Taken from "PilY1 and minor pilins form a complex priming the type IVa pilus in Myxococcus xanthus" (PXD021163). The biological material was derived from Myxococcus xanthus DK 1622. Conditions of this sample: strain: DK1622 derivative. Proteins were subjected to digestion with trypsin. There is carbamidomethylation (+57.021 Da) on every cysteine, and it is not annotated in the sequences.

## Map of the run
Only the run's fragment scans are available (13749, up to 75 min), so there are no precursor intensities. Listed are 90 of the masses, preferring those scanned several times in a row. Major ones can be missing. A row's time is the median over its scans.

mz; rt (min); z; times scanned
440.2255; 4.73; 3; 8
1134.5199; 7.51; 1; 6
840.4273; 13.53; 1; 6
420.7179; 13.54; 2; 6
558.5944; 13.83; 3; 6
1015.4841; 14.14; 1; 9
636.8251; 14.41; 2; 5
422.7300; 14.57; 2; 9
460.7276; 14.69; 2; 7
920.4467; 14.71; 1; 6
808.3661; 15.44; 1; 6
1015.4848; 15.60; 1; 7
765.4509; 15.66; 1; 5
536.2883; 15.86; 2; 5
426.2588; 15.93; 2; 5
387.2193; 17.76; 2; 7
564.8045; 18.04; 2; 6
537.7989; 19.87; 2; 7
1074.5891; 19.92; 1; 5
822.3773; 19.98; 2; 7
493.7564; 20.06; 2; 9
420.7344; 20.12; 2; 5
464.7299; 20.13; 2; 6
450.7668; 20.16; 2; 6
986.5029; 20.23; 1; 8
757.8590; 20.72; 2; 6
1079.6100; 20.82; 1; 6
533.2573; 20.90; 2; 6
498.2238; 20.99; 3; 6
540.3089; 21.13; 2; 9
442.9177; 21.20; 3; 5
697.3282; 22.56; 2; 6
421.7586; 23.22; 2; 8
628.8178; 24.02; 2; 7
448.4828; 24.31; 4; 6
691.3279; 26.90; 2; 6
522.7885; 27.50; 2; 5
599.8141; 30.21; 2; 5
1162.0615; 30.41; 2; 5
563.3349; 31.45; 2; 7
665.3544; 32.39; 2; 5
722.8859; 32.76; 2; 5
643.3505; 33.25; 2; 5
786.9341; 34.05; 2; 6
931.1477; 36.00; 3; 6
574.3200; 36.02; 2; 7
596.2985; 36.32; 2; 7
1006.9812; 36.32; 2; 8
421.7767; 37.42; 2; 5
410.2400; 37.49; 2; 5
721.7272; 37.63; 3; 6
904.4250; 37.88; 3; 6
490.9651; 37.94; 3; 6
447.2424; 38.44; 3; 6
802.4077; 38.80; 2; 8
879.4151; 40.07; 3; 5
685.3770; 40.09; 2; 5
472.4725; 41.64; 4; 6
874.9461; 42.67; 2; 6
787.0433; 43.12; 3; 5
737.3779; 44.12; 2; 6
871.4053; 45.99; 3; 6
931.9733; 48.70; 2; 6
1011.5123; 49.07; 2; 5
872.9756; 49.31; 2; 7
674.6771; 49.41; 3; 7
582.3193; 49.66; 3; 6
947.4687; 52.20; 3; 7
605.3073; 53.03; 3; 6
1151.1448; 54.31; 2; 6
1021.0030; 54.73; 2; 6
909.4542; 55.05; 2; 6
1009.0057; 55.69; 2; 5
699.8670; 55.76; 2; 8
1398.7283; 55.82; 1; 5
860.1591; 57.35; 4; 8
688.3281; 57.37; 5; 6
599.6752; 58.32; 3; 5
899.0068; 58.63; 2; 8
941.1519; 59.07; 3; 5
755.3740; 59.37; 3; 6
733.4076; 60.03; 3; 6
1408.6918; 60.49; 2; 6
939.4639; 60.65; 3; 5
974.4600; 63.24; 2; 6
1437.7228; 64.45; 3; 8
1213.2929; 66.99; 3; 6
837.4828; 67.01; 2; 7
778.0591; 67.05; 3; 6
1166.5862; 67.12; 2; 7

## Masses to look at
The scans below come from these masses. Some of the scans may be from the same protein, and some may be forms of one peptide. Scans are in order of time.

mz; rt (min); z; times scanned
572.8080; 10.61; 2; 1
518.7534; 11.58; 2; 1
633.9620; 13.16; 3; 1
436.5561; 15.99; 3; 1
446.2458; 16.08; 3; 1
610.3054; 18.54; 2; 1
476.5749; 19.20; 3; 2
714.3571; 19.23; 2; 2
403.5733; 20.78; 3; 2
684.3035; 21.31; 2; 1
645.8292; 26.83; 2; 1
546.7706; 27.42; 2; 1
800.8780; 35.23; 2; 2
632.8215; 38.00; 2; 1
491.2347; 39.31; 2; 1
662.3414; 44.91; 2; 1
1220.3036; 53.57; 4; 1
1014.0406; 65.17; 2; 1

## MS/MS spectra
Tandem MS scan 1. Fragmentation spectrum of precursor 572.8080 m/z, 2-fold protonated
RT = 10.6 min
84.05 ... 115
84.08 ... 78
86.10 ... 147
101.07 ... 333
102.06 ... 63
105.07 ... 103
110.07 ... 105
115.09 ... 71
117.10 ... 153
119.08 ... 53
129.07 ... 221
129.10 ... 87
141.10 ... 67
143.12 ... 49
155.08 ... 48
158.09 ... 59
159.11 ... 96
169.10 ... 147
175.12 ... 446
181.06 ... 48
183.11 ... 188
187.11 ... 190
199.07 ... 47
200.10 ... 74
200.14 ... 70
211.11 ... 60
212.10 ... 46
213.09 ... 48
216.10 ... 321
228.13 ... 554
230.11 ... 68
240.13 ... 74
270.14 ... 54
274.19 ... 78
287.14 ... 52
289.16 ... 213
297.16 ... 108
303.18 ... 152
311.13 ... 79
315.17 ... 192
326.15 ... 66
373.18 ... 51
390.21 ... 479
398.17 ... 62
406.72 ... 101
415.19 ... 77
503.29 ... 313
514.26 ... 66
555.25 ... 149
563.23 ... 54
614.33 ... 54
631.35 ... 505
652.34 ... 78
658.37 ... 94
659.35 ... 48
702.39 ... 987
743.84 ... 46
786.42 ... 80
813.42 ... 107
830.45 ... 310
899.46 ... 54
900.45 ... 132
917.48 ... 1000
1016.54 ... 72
Likeliest peptide: GAVSAQAKADAR - uncertain, 60%; alternatively GAVASQAKADAR - outside chance, 10%
These differ by one swap of neighbours.
Identified fragments, taking the likeliest candidate: 175.12 = y1+ +R, 631.35 = y6+, 830.45 = y8+ +AQ, 917.48 = y9+ +S, 1016.54 = y10+ +V, 129.07 = b2+ +GA, 228.13 = b3+ +V, 315.17 = b4+ +S, 514.26 = b6+ +AQ, 899.46 = b10+, 158.09 = y1-NH3+, 415.19 = y4-NH3+, 614.33 = y6-NH3+, 813.42 = y8-NH3+, 406.72 = y8-H2O++, 900.45 = y9-NH3+, 297.16 = b4-H2O+, 101.07 = a2+, 200.14 = a3+, 159.11 = int VS-CO, 169.10 = int VS-H2O, 187.11 = int VS, 200.10 = int AQ, 287.14 = int SAQ, 84.05 = immonium Q-NH3, 84.08 = immonium K-NH3

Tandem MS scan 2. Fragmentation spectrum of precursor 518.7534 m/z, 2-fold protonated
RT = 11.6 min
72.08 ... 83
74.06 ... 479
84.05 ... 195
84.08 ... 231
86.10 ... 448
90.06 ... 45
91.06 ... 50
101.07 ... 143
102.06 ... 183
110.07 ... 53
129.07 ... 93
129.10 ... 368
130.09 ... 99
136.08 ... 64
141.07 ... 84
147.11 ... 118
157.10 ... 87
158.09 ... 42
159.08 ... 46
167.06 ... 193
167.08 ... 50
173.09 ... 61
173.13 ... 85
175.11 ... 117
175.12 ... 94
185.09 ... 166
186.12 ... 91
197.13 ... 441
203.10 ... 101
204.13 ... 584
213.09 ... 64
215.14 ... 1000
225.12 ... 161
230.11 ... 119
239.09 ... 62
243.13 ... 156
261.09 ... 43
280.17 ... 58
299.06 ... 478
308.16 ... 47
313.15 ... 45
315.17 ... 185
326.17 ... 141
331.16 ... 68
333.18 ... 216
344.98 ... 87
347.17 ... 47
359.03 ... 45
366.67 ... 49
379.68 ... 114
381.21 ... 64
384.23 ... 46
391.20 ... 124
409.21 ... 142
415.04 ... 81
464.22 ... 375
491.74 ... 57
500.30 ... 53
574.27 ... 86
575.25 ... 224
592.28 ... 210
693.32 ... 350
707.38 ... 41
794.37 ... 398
Likeliest peptide: ELTTQMEGK - secure, 99%
Protein: Lipoprotein signal peptidase (lspA, Q1DFD0)
Identified fragments: 147.11 = y1+ +K, 204.13 = y2+ +G, 333.18 = y3+ +E, 464.22 = y4+ +M, 592.28 = y5+ +Q, 693.32 = y6+ +T, 347.17 = y6++, 794.37 = y7+ +T, 243.13 = b2+ +EL, 129.10 = y1-H2O+, 130.09 = y1-NH3+, 186.12 = y2-H2O+, 315.17 = y3-H2O+, 574.27 = y5-H2O+, 575.25 = y5-NH3+, 225.12 = b2-H2O+, 326.17 = b3-H2O+, 102.06 = a1+, 215.14 = a2+, 175.11 = int TT-CO, 185.09 = int TT-H2O, 203.10 = int TT, 230.11 = int TQ, 261.09 = int ME, 313.15 = int TTQ-H2O, 331.16 = int TTQ, 74.06 = immonium T, 84.05 = immonium E-H2O, 84.08 = immonium K-NH3, 86.10 = immonium L/I, 101.07 = immonium Q

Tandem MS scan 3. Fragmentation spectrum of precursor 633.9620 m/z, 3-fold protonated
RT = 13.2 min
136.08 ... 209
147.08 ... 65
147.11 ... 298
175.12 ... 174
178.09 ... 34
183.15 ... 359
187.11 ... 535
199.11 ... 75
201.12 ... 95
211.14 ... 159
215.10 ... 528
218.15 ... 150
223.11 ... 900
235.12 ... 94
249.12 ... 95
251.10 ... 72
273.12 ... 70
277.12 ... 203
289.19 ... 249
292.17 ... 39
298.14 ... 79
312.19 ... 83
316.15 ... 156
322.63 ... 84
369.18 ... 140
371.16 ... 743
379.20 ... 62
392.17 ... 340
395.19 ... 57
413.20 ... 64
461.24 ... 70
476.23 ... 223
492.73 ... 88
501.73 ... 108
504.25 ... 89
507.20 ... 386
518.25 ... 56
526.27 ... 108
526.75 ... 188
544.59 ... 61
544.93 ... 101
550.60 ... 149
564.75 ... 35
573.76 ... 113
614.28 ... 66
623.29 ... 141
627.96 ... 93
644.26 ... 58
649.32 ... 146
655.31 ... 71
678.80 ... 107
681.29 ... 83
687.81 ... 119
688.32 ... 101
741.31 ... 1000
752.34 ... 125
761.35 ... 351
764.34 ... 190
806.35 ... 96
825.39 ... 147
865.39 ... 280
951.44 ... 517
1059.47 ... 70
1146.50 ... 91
Likeliest peptide: SYKFEVSGHTDSTGDAAK - secure, 99%
Protein: OmpA family protein (MXAN_5164, Q1D206)
Identified fragments: 147.11 = y1+ +K, 218.15 = y2+ +A, 289.19 = y3+ +A, 461.24 = y5+ +GD, 649.32 = y7+ +ST, 764.34 = y8+ +D, 865.39 = y9+ +T, 501.73 = y10++ +H, 1059.47 = y11+ +G, 1146.50 = y12+ +S, 573.76 = y12++, 623.29 = y13++ +V, 687.81 = y14++ +E, 761.35 = y15++ +F, 825.39 = y16++ +K, 550.60 = y16+++, 251.10 = b2+ +SY, 379.20 = b3+ +K, 526.27 = b4+ +F, 655.31 = b5+ +E, 518.25 = b9++, 806.35 = b15++, 201.12 = y2-NH3+, 492.73 = y10-H2O++, 564.75 = y12-H2O++, 614.28 = y13-H2O++, 678.80 = y14-H2O++, 752.34 = y15-H2O++, 369.18 = b6-NH3++, 223.11 = a2+, 627.96 = parent-H2O+++, 187.11 = int VS, 249.12 = int FE-CO, 277.12 = int FE, 292.17 = int YK, 298.14 = int EVS-H2O, 316.15 = int EVS, 136.08 = immonium Y

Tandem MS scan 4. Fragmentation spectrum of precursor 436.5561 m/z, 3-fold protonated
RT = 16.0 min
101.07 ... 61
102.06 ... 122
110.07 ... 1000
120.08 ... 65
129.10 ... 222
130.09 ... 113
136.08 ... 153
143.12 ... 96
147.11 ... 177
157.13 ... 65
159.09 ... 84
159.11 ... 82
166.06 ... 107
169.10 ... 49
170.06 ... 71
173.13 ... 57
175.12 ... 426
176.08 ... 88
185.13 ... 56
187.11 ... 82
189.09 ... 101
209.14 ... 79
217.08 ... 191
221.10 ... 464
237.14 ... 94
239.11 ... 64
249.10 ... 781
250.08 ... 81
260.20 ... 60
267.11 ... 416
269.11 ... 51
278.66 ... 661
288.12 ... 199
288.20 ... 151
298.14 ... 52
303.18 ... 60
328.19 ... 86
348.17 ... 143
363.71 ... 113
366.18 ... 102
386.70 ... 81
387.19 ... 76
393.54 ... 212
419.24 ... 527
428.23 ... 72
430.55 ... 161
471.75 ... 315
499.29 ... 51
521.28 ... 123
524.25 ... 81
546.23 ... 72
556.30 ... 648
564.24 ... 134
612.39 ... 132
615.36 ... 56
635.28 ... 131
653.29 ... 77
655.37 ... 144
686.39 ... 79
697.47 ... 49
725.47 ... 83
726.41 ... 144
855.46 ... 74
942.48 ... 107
Likeliest peptide: EHVSEAVHMLR - secure, 99%
Protein: Encapsulin nanocompartment cargo protein EncB (encB, Q1D6H3)
Identified fragments: 175.12 = y1+ +R, 288.20 = y2+ +L, 419.24 = y3+ +M, 556.30 = y4+ +H, 278.66 = y4++, 655.37 = y5+ +V, 328.19 = y5++, 726.41 = y6+ +A, 363.71 = y6++, 855.46 = y7+ +E, 428.23 = y7++, 942.48 = y8+ +S, 471.75 = y8++, 521.28 = y9++ +V, 393.54 = y10+++ +H, 267.11 = b2+ +EH, 366.18 = b3+ +V, 653.29 = b6+ +SEA, 249.10 = b2-H2O+, 348.17 = b3-H2O+, 564.24 = b5-H2O+, 635.28 = b6-H2O+, 102.06 = a1+, 239.11 = a2+, 430.55 = parent-H2O+++, 159.11 = int VS-CO, 169.10 = int VS-H2O, 187.11 = int VS, 189.09 = int SE-CO, 209.14 = int HV-CO, 217.08 = int SE, 237.14 = int HV, 269.11 = int HM, 288.12 = int SEA, 387.19 = int VSEA, 110.07 = immonium H

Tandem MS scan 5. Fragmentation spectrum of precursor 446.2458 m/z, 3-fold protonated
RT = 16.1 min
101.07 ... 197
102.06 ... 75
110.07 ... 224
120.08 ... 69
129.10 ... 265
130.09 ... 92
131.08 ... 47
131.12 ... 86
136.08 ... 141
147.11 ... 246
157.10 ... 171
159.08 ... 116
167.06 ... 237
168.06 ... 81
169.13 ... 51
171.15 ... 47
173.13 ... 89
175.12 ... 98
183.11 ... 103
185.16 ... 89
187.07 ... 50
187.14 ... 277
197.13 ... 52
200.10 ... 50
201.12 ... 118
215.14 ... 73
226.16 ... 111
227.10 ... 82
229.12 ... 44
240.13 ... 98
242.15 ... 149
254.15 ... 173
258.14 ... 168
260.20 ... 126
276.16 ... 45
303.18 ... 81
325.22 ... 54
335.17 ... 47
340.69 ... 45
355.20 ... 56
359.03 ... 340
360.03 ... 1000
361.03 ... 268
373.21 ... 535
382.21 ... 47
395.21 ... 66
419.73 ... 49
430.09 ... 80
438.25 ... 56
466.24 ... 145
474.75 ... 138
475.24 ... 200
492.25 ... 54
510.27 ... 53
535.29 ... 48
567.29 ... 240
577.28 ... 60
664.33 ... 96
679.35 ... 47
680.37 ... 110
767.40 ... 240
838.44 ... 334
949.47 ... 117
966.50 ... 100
Likeliest peptide: VGTLQASIGHPEK - secure, 99%
Protein: Peptidase, M13 (Neprilysin) family (MXAN_3440, Q1D6T6)
Identified fragments: 147.11 = y1+ +K, 276.16 = y2+ +E, 373.21 = y3+ +P, 510.27 = y4+ +H, 567.29 = y5+ +G, 680.37 = y6+ +I, 340.69 = y6++, 767.40 = y7+ +S, 838.44 = y8+ +A, 419.73 = y8++, 966.50 = y9+ +Q, 157.10 = b2+ +VG, 258.14 = b3+ +T, 130.09 = y1-NH3+, 355.20 = y3-H2O+, 492.25 = y4-H2O+, 949.47 = y9-NH3+, 474.75 = y9-H2O++, 475.24 = y9-NH3++, 240.13 = b3-H2O+, 129.10 = a2+, 131.08 = int GT-CO, 159.08 = int GT, 173.13 = int SI-CO, 183.11 = int SI-H2O, 187.14 = int TL-CO, 197.13 = int TL-H2O, 200.10 = int QA, 201.12 = int SI, 215.14 = int TL, 227.10 = int PE, 242.15 = int LQ, 395.21 = int SIGH, 101.07 = immonium Q, 102.06 = immonium E, 110.07 = immonium H

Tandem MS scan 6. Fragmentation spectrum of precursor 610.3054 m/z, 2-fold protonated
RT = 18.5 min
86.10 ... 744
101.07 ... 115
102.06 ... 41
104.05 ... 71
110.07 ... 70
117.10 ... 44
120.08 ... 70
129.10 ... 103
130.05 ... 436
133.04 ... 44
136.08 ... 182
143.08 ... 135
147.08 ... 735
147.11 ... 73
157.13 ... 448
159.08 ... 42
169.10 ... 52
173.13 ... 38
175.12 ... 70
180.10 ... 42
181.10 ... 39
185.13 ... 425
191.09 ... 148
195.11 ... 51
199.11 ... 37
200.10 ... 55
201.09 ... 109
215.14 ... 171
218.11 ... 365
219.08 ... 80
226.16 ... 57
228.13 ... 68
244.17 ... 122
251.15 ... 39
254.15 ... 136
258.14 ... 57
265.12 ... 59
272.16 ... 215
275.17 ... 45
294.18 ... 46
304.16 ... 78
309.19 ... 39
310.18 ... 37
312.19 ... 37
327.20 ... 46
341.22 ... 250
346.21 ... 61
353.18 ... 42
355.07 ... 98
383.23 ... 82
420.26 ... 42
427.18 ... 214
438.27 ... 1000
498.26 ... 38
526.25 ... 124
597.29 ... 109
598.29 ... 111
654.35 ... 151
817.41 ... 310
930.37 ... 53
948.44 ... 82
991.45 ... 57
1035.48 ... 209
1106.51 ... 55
Likeliest peptide: LASMYSEPPPK - secure, 99%
Protein: Lipoprotein signal peptidase (lspA, Q1DFD0)
Identified fragments: 147.11 = y1+ +K, 244.17 = y2+ +P, 341.22 = y3+ +P, 438.27 = y4+ +P, 654.35 = y6+ +SE, 817.41 = y7+ +Y, 948.44 = y8+ +M, 1035.48 = y9+ +S, 1106.51 = y10+ +A, 185.13 = b2+ +LA, 272.16 = b3+ +S, 129.10 = y1-H2O+, 226.16 = y2-H2O+, 420.26 = y4-H2O+, 254.15 = b3-H2O+, 157.13 = a2+, 159.08 = int AS, 191.09 = int SM-CO, 195.11 = int PP, 219.08 = int SM, 86.10 = immonium L/I, 102.06 = immonium E, 104.05 = immonium M, 136.08 = immonium Y

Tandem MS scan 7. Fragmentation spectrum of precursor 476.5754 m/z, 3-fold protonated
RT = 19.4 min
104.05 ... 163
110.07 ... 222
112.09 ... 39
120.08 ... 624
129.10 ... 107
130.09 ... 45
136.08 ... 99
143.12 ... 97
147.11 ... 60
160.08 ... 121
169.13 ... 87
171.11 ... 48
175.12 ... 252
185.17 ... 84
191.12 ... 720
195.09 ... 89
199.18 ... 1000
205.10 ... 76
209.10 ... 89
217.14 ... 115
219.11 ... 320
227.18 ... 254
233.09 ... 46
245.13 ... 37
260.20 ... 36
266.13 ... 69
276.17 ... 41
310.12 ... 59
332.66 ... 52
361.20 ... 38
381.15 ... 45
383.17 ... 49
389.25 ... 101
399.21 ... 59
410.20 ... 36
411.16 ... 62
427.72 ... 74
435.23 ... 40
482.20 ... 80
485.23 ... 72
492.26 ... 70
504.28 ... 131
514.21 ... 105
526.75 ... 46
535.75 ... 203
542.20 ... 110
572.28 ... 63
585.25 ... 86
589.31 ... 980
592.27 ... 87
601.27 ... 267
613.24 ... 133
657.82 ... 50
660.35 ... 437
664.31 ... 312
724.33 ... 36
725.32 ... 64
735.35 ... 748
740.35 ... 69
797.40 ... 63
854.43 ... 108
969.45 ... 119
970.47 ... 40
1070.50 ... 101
Likeliest peptide: IIMTDGHAPGPYR - secure, 99%
Protein: Peptidase, M13 (Neprilysin) family (MXAN_3440, Q1D6T6)
Identified fragments: 175.12 = y1+ +R, 435.23 = y3+ +PY, 492.26 = y4+ +G, 589.31 = y5+ +P, 660.35 = y6+ +A, 797.40 = y7+ +H, 399.21 = y7++, 854.43 = y8+ +G, 427.72 = y8++, 969.45 = y9+ +D, 485.23 = y9++, 1070.50 = y10+ +T, 535.75 = y10++, 601.27 = y11++ +M, 657.82 = y12++ +I, 227.18 = b2+ +II, 572.28 = y5-NH3+, 526.75 = y10-H2O++, 592.27 = y11-H2O++, 199.18 = a2+, 195.09 = int GH, 205.10 = int MT-CO, 209.10 = int HA, 217.14 = int IM-CO, 233.09 = int MT, 245.13 = int IM, 266.13 = int GHA, 310.12 = int DGH, 381.15 = int DGHA, 411.16 = int TDGH, 104.05 = immonium M, 110.07 = immonium H, 112.09 = immonium R-NH3, 136.08 = immonium Y
Another precursor seems to contribute: AFACDLTR (2+, m/z 477.23): 219.11 = b2+, 276.17 = y2+, 389.25 = y3+, 504.28 = y4+, 664.31 = y5+, 735.35 = y6+

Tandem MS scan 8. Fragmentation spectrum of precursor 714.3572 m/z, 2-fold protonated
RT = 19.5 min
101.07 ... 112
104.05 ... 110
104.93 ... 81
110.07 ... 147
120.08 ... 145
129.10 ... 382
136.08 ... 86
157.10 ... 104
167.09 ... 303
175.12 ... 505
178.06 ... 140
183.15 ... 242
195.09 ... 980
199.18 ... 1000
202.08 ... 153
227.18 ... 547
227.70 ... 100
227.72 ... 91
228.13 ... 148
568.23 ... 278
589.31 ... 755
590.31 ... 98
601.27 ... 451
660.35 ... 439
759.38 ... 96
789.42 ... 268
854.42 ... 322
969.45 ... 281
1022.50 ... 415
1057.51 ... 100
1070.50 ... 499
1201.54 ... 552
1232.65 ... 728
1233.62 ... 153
The same neutral mass as scan 7, at another charge and at about the same time. The peaks in common include that scan's b2+, y1+, y5+, y6+, y8+, y9+, y10+ and y11++.
Likeliest peptide: IIMTDGHAPGPYR - secure, 99%
Protein: Peptidase, M13 (Neprilysin) family (MXAN_3440, Q1D6T6)
Identified fragments: 175.12 = y1+ +R, 589.31 = y5+, 660.35 = y6+ +A, 854.42 = y8+ +GH, 969.45 = y9+ +D, 1070.50 = y10+ +T, 1201.54 = y11+ +M, 601.27 = y11++, 227.18 = b2+ +II, 199.18 = a2+, 167.09 = int GH-CO, 195.09 = int GH, 104.05 = immonium M, 110.07 = immonium H, 136.08 = immonium Y

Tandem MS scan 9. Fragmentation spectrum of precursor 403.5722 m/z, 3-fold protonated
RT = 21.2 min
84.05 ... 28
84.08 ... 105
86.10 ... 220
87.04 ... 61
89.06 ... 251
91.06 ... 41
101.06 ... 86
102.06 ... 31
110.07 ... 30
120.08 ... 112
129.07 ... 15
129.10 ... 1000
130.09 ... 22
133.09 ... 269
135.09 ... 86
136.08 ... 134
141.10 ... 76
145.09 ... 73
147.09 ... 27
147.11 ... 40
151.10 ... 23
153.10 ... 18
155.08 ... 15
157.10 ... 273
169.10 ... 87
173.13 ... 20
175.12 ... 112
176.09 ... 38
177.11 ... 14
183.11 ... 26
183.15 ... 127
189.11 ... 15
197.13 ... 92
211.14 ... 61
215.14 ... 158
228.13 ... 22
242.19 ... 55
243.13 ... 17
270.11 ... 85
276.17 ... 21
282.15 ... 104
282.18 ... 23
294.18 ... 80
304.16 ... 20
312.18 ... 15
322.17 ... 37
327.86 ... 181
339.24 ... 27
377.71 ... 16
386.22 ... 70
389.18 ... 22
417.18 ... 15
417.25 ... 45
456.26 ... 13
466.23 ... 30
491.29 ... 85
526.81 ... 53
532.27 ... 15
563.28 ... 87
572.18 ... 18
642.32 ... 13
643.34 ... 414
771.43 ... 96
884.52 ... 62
Likeliest peptide: GVAPLKPELER - secure, 99%
Protein: Peptidase, M13 (Neprilysin) family (MXAN_3440, Q1D6T6)
Identified fragments: 175.12 = y1+ +R, 304.16 = y2+ +E, 417.25 = y3+ +L, 643.34 = y5+ +PE, 322.17 = y5++, 771.43 = y6+ +K, 386.22 = y6++, 884.52 = y7+ +L, 491.29 = y8++ +P, 327.86 = y8+++, 526.81 = y9++ +A, 157.10 = b2+ +GV, 228.13 = b3+ +A, 377.71 = y6-NH3++, 129.10 = a2+, 141.10 = int AP-CO, 169.10 = int AP, 183.15 = int PL-CO, 211.14 = int PL, 215.14 = int EL-CO, 242.19 = int LK, 243.13 = int EL, 282.18 = int APL, 339.24 = int PLK, 84.05 = immonium E-H2O, 84.08 = immonium K-NH3, 86.10 = immonium L/I, 102.06 = immonium E

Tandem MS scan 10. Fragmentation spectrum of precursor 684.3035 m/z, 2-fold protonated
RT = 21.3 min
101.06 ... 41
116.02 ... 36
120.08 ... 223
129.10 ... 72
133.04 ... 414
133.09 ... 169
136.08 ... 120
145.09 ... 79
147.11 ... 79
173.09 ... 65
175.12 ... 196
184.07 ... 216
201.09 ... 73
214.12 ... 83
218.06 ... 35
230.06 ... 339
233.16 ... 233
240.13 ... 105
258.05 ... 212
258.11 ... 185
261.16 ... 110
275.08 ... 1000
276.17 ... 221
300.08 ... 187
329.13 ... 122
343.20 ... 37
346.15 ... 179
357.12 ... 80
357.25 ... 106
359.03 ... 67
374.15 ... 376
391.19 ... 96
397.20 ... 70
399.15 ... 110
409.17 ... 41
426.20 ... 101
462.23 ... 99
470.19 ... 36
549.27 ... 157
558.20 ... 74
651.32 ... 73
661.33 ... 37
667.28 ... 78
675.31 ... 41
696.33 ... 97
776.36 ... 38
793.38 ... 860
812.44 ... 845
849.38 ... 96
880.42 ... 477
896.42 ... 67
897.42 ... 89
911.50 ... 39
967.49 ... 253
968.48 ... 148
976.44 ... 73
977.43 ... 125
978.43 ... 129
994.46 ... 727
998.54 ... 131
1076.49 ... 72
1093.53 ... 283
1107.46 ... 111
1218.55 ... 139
Likeliest peptide: CNVNSPFSATRD - secure, 99%
Protein: Uncharacterized protein (MXAN_4094, Q1D501)
Identified fragments: 391.19 = y3+ +TRD, 462.23 = y4+ +A, 549.27 = y5+ +S, 696.33 = y6+ +F, 793.38 = y7+ +P, 397.20 = y7++, 880.42 = y8+ +S, 994.46 = y9+ +N, 1093.53 = y10+ +V, 275.08 = b2+ +CN, 374.15 = b3+ +V, 776.36 = y7-NH3+, 1076.49 = y10-NH3+, 258.05 = b2-NH3+, 357.12 = b3-NH3+, 470.19 = b4-H2O+, 558.20 = b5-NH3+, 133.04 = a1+, 346.15 = a3+, 173.09 = int AT, 214.12 = int NV, 120.08 = immonium F
Another precursor seems to contribute: AEGLSVPAAQAQAR (2+, m/z 684.87): 175.12 = y1+, 201.09 = b2+, 258.11 = b3+, 812.44 = y8+, 911.50 = y9+, 998.54 = y10+

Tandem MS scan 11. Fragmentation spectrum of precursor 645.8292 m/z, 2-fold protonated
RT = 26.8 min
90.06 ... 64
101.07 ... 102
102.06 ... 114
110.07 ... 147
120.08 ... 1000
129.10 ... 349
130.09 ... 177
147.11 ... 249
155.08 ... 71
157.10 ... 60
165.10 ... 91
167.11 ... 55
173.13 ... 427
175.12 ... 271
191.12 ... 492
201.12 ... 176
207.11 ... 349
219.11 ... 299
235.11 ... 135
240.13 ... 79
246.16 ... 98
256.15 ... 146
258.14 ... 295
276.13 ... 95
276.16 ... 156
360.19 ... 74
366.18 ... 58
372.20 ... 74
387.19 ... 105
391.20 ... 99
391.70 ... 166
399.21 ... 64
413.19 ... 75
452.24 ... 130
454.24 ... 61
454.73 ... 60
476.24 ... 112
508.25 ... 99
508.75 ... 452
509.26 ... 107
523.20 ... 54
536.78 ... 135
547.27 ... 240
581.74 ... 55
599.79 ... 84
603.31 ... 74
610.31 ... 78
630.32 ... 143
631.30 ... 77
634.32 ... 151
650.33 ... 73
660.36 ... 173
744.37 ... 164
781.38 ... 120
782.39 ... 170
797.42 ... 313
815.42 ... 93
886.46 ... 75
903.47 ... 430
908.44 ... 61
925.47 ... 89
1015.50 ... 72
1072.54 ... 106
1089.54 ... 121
Likeliest peptide: AFFQHLAAEEK - secure, 99%
Protein: Encapsulin nanocompartment cargo protein EncB (encB, Q1D6H3)
Identified fragments: 147.11 = y1+ +K, 476.24 = y4+ +AEE, 547.27 = y5+ +A, 660.36 = y6+ +L, 797.42 = y7+ +H, 399.21 = y7++, 925.47 = y8+ +Q, 1072.54 = y9+ +F, 536.78 = y9++, 610.31 = y10++ +F, 219.11 = b2+ +AF, 366.18 = b3+ +F, 631.30 = b5+ +QH, 815.42 = b7+ +LA, 886.46 = b8+ +A, 1015.50 = b9+ +E, 508.25 = b9++, 129.10 = y1-H2O+, 130.09 = y1-NH3+, 258.14 = y2-H2O+, 387.19 = y3-H2O+, 908.44 = y8-NH3+, 454.24 = y8-H2O++, 454.73 = y8-NH3++, 191.12 = a2+, 603.31 = a5+, 276.13 = int FQ, 413.19 = int FQH, 101.07 = immonium Q, 102.06 = immonium E, 110.07 = immonium H, 120.08 = immonium F

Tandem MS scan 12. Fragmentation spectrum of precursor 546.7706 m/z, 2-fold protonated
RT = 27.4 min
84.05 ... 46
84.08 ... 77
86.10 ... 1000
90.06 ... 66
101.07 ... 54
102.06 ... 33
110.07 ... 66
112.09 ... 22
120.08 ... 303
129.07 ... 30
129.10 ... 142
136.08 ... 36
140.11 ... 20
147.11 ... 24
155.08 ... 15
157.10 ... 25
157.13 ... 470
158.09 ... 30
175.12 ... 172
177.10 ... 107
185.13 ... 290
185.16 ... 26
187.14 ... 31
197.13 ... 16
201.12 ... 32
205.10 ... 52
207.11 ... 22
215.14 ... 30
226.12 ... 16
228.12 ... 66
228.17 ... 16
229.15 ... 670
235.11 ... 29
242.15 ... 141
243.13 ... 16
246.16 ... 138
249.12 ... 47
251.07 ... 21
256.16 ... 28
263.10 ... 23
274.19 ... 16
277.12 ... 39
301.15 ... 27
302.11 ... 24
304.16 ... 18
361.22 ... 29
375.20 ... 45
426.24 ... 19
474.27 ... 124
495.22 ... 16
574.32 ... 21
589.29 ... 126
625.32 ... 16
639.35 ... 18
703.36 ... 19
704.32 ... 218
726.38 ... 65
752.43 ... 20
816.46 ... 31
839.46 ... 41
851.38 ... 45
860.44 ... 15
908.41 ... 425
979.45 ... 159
Likeliest peptide: LAGFDDVEAR - secure, 99%
Protein: Peptidase, M13 (Neprilysin) family (MXAN_3440, Q1D6T6)
Identified fragments: 175.12 = y1+ +R, 246.16 = y2+ +A, 375.20 = y3+ +E, 474.27 = y4+ +V, 589.29 = y5+ +D, 704.32 = y6+ +D, 908.41 = y8+ +GF, 979.45 = y9+ +A, 185.13 = b2+ +LA, 242.15 = b3+ +G, 158.09 = y1-NH3+, 157.13 = a2+, 101.07 = int AG-CO, 129.07 = int AG, 177.10 = int GF-CO, 205.10 = int GF, 235.11 = int FD-CO, 263.10 = int FD, 84.05 = immonium E-H2O, 86.10 = immonium L/I, 102.06 = immonium E, 112.09 = immonium R-NH3, 120.08 = immonium F

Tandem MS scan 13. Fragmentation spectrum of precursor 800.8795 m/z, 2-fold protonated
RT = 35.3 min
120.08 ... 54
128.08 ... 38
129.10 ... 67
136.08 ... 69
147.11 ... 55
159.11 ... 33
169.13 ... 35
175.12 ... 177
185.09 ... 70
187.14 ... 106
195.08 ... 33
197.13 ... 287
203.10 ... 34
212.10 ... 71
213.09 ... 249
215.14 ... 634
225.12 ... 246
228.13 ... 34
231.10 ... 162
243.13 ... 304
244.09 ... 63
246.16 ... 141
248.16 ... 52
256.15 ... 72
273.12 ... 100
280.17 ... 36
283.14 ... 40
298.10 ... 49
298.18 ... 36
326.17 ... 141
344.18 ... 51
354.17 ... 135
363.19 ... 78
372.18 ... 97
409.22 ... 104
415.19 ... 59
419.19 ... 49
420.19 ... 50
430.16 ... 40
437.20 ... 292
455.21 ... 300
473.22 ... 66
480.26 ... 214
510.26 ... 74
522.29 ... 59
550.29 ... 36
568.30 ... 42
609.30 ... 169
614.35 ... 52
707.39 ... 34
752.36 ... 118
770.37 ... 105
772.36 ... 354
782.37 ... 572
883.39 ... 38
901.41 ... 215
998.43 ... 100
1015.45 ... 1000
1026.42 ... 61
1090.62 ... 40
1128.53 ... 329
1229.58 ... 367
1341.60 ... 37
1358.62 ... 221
Likeliest peptide: ELETINEYEAYAR - secure, 99%
Protein: Encapsulin nanocompartment cargo protein EncB (encB, Q1D6H3)
Identified fragments: 175.12 = y1+ +R, 246.16 = y2+ +A, 409.22 = y3+ +Y, 480.26 = y4+ +A, 609.30 = y5+ +E, 772.36 = y6+ +Y, 901.41 = y7+ +E, 1015.45 = y8+ +N, 1128.53 = y9+ +I, 1229.58 = y10+ +T, 1358.62 = y11+ +E, 243.13 = b2+ +EL, 372.18 = b3+ +E, 473.22 = b4+ +T, 883.39 = y7-H2O+, 998.43 = y8-NH3+, 1341.60 = y11-NH3+, 225.12 = b2-H2O+, 354.17 = b3-H2O+, 455.21 = b4-H2O+, 568.30 = b5-H2O+, 215.14 = a2+, 344.18 = a3+, 203.10 = int ET-CO, 213.09 = int ET-H2O, 228.13 = int IN, 231.10 = int ET, 244.09 = int NE, 136.08 = immonium Y

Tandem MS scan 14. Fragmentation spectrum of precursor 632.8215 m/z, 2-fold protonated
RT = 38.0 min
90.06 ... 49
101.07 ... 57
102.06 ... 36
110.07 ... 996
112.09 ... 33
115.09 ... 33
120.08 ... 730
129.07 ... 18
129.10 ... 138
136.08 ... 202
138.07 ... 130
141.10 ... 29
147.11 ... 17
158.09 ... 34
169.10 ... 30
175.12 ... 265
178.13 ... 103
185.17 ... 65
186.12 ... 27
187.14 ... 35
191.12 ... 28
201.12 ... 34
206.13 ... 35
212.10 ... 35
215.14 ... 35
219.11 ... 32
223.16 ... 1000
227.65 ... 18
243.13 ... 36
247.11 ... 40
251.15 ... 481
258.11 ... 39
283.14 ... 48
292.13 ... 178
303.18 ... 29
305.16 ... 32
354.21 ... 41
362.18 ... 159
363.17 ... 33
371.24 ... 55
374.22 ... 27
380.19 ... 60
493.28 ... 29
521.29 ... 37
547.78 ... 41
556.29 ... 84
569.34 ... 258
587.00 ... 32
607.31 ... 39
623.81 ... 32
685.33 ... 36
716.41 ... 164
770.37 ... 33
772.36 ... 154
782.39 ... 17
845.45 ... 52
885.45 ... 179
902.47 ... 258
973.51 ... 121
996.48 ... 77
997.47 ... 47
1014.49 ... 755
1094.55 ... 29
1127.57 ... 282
Likeliest peptide: HIEISESFFR - secure, 99%
Protein: Lipoprotein signal peptidase (lspA, Q1DFD0)
Identified fragments: 175.12 = y1+ +R, 556.29 = y4+ +SFF, 685.33 = y5+ +E, 772.36 = y6+ +S, 885.45 = y7+ +I, 1014.49 = y8+ +E, 1127.57 = y9+ +I, 251.15 = b2+ +HI, 380.19 = b3+ +E, 493.28 = b4+ +I, 158.09 = y1-NH3+, 305.16 = y2-NH3+, 996.48 = y8-H2O+, 997.47 = y8-NH3+, 362.18 = b3-H2O+, 223.16 = a2+, 623.81 = parent-H2O++, 201.12 = int IS, 215.14 = int IE-CO, 243.13 = int IE, 102.06 = immonium E, 110.07 = immonium H, 112.09 = immonium R-NH3, 120.08 = immonium F

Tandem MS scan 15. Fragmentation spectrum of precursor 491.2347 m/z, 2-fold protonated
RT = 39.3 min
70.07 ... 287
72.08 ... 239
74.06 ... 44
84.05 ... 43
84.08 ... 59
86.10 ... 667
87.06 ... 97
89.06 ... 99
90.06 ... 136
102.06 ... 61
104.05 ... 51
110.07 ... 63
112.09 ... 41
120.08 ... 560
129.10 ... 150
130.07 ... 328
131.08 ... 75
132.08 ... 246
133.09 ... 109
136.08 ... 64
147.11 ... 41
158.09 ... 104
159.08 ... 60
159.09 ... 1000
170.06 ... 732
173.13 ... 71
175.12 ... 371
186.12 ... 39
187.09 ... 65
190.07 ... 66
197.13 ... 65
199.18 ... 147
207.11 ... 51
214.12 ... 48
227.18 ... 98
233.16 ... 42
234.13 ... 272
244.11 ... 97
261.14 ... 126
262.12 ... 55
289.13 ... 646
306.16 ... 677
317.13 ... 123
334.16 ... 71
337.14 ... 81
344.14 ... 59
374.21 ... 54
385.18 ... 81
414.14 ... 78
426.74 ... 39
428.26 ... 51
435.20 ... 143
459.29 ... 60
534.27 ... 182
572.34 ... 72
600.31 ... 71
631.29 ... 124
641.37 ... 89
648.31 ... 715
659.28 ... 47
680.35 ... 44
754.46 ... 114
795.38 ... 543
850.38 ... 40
Likeliest peptide: WFNVEMR - secure, 99%
Protein: Lipoprotein (MXAN_6831, Q1CXC5)
Identified fragments: 175.12 = y1+ +R, 306.16 = y2+ +M, 435.20 = y3+ +E, 534.27 = y4+ +V, 648.31 = y5+ +N, 795.38 = y6+ +F, 334.16 = b2+ +WF, 158.09 = y1-NH3+, 289.13 = y2-NH3+, 631.29 = y5-NH3+, 659.28 = b5-NH3+, 186.12 = int NV-CO, 214.12 = int NV, 262.12 = int FN, 72.08 = immonium V, 84.05 = immonium E-H2O, 87.06 = immonium N, 102.06 = immonium E, 104.05 = immonium M, 112.09 = immonium R-NH3, 120.08 = immonium F, 159.09 = immonium W

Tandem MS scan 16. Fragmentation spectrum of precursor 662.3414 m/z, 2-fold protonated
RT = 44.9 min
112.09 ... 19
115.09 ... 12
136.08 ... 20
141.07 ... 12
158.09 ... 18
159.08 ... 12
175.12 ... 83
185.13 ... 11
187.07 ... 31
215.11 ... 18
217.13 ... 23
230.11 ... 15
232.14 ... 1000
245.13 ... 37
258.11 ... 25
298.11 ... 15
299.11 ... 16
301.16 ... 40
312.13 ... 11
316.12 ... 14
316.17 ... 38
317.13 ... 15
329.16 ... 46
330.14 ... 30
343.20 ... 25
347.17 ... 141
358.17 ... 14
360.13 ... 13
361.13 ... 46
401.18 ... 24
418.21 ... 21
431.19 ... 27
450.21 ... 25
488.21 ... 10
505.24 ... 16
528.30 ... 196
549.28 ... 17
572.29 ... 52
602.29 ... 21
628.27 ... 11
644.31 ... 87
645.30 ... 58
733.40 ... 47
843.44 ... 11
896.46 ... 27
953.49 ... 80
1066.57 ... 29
Likeliest peptide: unknown

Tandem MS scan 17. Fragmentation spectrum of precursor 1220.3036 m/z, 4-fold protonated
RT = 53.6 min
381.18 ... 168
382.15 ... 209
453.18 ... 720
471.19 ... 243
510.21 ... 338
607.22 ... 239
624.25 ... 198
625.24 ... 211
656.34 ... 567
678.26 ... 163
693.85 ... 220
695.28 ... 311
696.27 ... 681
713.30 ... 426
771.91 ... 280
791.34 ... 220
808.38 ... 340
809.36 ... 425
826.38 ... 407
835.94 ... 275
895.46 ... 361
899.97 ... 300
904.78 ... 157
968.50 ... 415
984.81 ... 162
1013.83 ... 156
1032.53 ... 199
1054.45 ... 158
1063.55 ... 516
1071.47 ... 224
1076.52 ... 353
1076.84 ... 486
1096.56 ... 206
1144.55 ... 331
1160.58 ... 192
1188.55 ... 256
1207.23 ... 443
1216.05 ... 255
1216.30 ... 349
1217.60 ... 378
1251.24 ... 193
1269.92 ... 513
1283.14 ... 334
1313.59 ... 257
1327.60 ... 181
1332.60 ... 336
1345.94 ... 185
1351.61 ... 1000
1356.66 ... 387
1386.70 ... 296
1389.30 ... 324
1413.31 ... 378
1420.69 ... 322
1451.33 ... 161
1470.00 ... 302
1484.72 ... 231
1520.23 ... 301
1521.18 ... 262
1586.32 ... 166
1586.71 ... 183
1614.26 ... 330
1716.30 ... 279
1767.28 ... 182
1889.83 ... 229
Likeliest peptide: no peptide assigned

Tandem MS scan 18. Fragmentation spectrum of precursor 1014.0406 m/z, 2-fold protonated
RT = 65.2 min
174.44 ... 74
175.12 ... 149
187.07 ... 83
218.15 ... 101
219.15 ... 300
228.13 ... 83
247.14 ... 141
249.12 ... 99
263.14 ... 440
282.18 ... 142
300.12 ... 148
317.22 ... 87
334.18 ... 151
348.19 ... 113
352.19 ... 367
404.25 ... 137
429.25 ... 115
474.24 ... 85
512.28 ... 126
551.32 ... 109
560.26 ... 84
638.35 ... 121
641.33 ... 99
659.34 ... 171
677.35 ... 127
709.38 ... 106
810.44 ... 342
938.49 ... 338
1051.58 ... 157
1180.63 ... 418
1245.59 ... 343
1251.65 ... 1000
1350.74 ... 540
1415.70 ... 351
Likeliest peptide: VFTESLVAELQTASFSVAK - secure, 99%
Protein: DNA topoisomerase 1 (topA, Q1D812)
Identified fragments: 218.15 = y2+ +AK, 317.22 = y3+ +V, 404.25 = y4+ +S, 551.32 = y5+ +F, 638.35 = y6+ +S, 709.38 = y7+ +A, 810.44 = y8+ +T, 938.49 = y9+ +Q, 1051.58 = y10+ +L, 1180.63 = y11+ +E, 1251.65 = y12+ +A, 1350.74 = y13+ +V, 247.14 = b2+ +VF, 348.19 = b3+ +T, 677.35 = b6+ +ESL, 659.34 = b6-H2O+, 219.15 = a2+, 249.12 = int FT, 334.18 = int FSV

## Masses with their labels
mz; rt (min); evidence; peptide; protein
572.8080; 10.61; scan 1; GAVSAQAKADAR (uncertain); -
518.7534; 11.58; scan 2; ELTTQMEGK; lspA
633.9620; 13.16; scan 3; SYKFEVSGHTDSTGDAAK; OmpA family protein (Q1D206)
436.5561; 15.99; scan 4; EHVSEAVHMLR; encB
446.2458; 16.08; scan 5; VGTLQASIGHPEK; Peptidase, M13 (Neprilysin) family (Q1D6T6)
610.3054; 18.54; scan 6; LASMYSEPPPK; lspA
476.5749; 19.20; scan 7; IIMTDGHAPGPYR; Peptidase, M13 (Neprilysin) family (Q1D6T6)
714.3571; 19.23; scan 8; IIMTDGHAPGPYR; Peptidase, M13 (Neprilysin) family (Q1D6T6)
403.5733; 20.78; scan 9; GVAPLKPELER; Peptidase, M13 (Neprilysin) family (Q1D6T6)
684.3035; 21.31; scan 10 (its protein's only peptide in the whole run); CNVNSPFSATRD; Uncharacterized protein (Q1D501) (rests on one peptide)
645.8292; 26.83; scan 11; AFFQHLAAEEK; encB
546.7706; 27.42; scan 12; LAGFDDVEAR; Peptidase, M13 (Neprilysin) family (Q1D6T6)
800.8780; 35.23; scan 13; ELETINEYEAYAR; encB
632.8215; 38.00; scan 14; HIEISESFFR; lspA
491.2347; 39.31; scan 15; WFNVEMR; Lipoprotein (Q1CXC5)
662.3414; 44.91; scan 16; unassigned; -
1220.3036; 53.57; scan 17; unassigned; -
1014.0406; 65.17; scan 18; VFTESLVAELQTASFSVAK; topA

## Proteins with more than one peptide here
- Scans 2, 6 and 14: 3 peptides of Lipoprotein signal peptidase (lspA, Q1DFD0). These scans cover residues 29-37, 44-54 and 66-75 of its 202 residues.
- Scans 4, 11 and 13: 3 peptides of Encapsulin nanocompartment cargo protein EncB (encB, Q1D6H3). These scans cover residues 22-34 and 43-64 of its 158 residues.
- Scans 5, 7, 8, 9 and 12: 4 peptides of Peptidase, M13 (Neprilysin) family (MXAN_3440, Q1D6T6). These scans cover residues 149-159, 250-259, 449-461 and 669-681 of its 714 residues.